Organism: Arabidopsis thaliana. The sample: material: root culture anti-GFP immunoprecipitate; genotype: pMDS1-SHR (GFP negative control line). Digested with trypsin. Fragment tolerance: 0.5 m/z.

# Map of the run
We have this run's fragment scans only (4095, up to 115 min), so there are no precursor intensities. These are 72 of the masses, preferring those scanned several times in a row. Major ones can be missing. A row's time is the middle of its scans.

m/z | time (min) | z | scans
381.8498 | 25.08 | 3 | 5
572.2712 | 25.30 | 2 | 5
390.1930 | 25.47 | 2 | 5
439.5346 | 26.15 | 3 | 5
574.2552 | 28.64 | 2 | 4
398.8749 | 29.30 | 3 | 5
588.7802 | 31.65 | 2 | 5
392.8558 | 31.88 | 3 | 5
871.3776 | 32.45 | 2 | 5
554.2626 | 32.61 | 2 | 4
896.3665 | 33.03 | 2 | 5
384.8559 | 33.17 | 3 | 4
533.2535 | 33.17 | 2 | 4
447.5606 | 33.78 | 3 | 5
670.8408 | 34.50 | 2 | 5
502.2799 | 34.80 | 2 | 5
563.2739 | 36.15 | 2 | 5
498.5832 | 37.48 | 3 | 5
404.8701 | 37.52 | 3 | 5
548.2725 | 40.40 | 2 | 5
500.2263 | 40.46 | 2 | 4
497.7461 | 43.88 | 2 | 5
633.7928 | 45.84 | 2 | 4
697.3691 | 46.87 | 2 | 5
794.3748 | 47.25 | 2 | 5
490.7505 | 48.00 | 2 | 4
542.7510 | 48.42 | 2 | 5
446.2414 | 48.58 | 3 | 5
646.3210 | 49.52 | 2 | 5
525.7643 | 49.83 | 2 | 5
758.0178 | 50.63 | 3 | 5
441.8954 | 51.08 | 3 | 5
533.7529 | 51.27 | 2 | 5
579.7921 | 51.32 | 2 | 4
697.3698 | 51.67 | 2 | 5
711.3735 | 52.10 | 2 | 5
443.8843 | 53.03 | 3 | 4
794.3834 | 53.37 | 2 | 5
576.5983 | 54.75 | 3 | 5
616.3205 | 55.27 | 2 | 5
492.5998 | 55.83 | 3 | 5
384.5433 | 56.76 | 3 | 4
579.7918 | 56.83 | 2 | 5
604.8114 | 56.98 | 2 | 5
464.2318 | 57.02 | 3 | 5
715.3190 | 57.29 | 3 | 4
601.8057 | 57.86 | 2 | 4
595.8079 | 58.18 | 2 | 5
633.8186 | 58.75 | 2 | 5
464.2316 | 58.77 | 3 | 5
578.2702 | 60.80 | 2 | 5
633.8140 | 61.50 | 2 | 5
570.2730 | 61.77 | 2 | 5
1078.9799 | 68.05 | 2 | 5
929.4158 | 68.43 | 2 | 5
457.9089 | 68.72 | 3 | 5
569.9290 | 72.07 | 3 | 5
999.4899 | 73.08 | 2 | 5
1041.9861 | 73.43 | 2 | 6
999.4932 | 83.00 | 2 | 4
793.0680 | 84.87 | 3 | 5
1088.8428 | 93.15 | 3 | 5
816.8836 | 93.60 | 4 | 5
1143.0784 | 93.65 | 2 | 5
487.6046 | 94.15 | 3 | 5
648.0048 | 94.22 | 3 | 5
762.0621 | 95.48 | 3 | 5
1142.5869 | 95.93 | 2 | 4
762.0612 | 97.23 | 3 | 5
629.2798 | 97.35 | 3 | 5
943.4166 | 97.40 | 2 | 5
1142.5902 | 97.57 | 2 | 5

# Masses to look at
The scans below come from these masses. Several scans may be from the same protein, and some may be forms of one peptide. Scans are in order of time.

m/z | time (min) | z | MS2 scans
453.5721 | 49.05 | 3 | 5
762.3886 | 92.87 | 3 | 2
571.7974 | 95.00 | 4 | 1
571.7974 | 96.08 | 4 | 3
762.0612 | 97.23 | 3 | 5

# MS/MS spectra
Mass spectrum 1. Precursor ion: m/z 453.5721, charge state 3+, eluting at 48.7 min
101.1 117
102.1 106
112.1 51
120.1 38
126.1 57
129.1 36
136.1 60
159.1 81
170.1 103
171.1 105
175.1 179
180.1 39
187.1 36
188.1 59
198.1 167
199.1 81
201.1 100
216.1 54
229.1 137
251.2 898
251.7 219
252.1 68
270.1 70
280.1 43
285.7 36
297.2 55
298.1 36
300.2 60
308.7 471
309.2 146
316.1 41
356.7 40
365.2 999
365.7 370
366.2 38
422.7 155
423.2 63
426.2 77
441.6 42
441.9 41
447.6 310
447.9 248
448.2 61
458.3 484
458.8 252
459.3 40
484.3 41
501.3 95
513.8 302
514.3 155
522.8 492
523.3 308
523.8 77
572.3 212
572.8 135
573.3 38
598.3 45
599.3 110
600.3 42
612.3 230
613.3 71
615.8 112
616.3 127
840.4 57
Interpreted peaks: 175.1: y1 +R, 615.8: y12(2+), 201.1: b2 +EA, 599.3: b7, 356.7: b8(2+) +L, 840.4: b9 +K, 501.3: y4-18, 447.6: p-18(3+), 600.3: b7+i
Proposed sequence: EAVGGQGLKTENR [low, 50%] or TPREDWERIR as its M+1 isotope [very low, 10%] or something unlisted [low, 40%]
Another sequence also explains some of the peaks.

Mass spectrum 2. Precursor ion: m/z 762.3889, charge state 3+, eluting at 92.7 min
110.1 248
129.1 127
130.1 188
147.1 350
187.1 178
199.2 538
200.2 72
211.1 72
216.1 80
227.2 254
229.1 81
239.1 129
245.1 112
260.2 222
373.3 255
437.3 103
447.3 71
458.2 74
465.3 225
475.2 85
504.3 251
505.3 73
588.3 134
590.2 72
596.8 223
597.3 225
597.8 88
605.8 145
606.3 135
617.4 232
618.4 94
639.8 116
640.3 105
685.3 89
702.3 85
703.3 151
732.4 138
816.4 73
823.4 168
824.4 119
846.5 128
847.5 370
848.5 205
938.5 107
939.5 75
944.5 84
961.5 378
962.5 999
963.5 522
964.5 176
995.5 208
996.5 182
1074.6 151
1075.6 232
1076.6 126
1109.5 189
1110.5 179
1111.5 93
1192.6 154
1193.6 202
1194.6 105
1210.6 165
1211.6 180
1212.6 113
Interpreted peaks: 147.1: y1 +K, 961.5: y9, 1074.6: y10 +L, 447.3: b4, 1210.6: b11, 605.8: b11(2+), 129.1: y1-18, 130.1: y1-17, 245.1: y2-17, 944.5: y9-17, 1192.6: b11-18, 596.8: b11-18(2+)
Proposed sequence: SFPDISTSFVELILDGTSIDK as its M+1 isotope [fairly high, 90%]

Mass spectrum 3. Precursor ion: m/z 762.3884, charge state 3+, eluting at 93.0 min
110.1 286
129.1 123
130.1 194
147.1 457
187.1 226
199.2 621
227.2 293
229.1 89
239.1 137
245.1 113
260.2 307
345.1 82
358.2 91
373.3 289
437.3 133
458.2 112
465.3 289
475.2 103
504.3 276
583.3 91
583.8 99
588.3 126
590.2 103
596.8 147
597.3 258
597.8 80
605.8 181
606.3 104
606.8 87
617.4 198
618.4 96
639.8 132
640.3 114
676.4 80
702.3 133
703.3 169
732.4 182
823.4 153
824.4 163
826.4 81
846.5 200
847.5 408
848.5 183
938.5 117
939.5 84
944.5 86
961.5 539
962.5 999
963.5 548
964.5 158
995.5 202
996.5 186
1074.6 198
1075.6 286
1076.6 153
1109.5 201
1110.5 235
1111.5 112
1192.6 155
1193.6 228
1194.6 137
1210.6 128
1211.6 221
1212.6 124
Interpreted peaks: none
Proposed sequence: none found

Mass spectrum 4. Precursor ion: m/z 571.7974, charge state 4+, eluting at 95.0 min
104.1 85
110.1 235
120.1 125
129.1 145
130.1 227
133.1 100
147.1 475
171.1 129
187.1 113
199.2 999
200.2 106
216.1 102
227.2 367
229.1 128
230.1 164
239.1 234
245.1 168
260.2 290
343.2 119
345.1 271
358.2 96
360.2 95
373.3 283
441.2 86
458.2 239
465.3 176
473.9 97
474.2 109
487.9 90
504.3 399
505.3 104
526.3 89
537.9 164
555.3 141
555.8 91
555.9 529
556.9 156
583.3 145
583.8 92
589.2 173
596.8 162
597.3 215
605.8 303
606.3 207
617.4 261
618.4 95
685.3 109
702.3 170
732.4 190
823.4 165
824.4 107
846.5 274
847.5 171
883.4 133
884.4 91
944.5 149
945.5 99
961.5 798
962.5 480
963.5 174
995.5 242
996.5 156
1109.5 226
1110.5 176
Interpreted peaks: 147.1: y1 +K, 358.2: b3 +KND, 229.1: b4(2+) +V, 685.3: b6 +VE, 343.2: b6(2+), 605.8: b11(2+), 129.1: y1-18, 130.1: y1-17
Proposed sequence: KNDVVETKPTPKEAEAEAEAK [fairly high, 95%]

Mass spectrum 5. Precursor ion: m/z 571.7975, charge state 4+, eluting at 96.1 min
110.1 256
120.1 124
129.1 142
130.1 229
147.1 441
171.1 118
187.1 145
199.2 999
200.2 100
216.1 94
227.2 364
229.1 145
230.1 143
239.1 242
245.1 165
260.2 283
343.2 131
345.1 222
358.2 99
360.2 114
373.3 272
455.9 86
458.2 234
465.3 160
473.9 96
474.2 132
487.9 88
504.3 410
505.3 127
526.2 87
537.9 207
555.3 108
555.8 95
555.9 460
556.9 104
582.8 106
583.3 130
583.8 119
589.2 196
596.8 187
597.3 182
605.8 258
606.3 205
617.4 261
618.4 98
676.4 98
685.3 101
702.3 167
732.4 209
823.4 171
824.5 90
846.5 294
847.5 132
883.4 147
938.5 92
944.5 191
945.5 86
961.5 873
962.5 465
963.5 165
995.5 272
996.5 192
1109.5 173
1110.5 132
Same precursor as scan 4. The peaks in common include that scan's b3, b4(2+), b6, b6(2+), b11(2+) and y1.
Interpreted peaks: 147.1: y1 +K, 358.2: b3 +KND, 229.1: b4(2+) +V, 685.3: b6 +VE, 343.2: b6(2+), 605.8: b11(2+), 129.1: y1-18, 130.1: y1-17
Proposed sequence: KNDVVETKPTPKEAEAEAEAK [fairly high, 95%]

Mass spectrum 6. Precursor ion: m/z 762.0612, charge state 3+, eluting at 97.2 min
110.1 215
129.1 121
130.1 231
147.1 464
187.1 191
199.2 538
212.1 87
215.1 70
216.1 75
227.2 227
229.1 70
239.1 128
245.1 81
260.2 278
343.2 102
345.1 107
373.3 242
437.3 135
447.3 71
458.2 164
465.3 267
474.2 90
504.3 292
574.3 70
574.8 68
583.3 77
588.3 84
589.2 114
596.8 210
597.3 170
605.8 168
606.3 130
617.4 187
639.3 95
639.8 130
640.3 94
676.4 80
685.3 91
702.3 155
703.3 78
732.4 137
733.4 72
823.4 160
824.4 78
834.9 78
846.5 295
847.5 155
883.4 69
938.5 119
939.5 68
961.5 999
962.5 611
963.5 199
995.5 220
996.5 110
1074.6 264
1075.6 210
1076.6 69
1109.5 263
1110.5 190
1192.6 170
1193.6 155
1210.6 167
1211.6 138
Interpreted peaks: 147.1: y1 +K, 260.2: y2 +I, 373.3: y3 +L, 187.1: y3(2+), 504.3: y4 +M, 617.4: y5 +I, 732.4: y6 +D, 846.5: y7 +N, 961.5: y8 +D, 1074.6: y9 +L, 588.3: y10(2+) +T, 227.2: b2 +II, 465.3: b4 +TH, 676.4: b6 +PN, 823.4: b7 +F, 605.8: b11(2+), 129.1: y1-18, 130.1: y1-17, 447.3: b4-18, 1192.6: b11-17, 199.2: a2, 437.3: a4, 596.8: b11-17(2+) or b11-18(2+), 110.1: H immonium, 733.4: y6+i, 824.4: b7+i, 847.5: y7+i, 962.5: y8+i, 1075.6: y9+i, 1193.6: b11-17+i
Proposed sequence: IITHPNFNGNTLDNDIMLIK as its M+1 isotope [fairly high, 90%]

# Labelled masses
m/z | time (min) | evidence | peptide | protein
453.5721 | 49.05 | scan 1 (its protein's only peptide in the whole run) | EAVGGQGLKTENR (uncertain) | ACX3.2, if the peptide is right (rests on one peptide)
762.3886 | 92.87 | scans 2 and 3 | SFPDISTSFVELILDGTSIDK as its M+1 isotope | -
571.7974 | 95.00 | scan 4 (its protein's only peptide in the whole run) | KNDVVETKPTPKEAEAEAEAK | KRR1 family protein (A0A1I9LNC1) (rests on one peptide)
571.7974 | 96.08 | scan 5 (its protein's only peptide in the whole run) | KNDVVETKPTPKEAEAEAEAK | KRR1 family protein (A0A1I9LNC1) (rests on one peptide)
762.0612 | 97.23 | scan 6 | IITHPNFNGNTLDNDIMLIK as its M+1 isotope | Trypsin (P00761) of Sus scrofa, a contaminant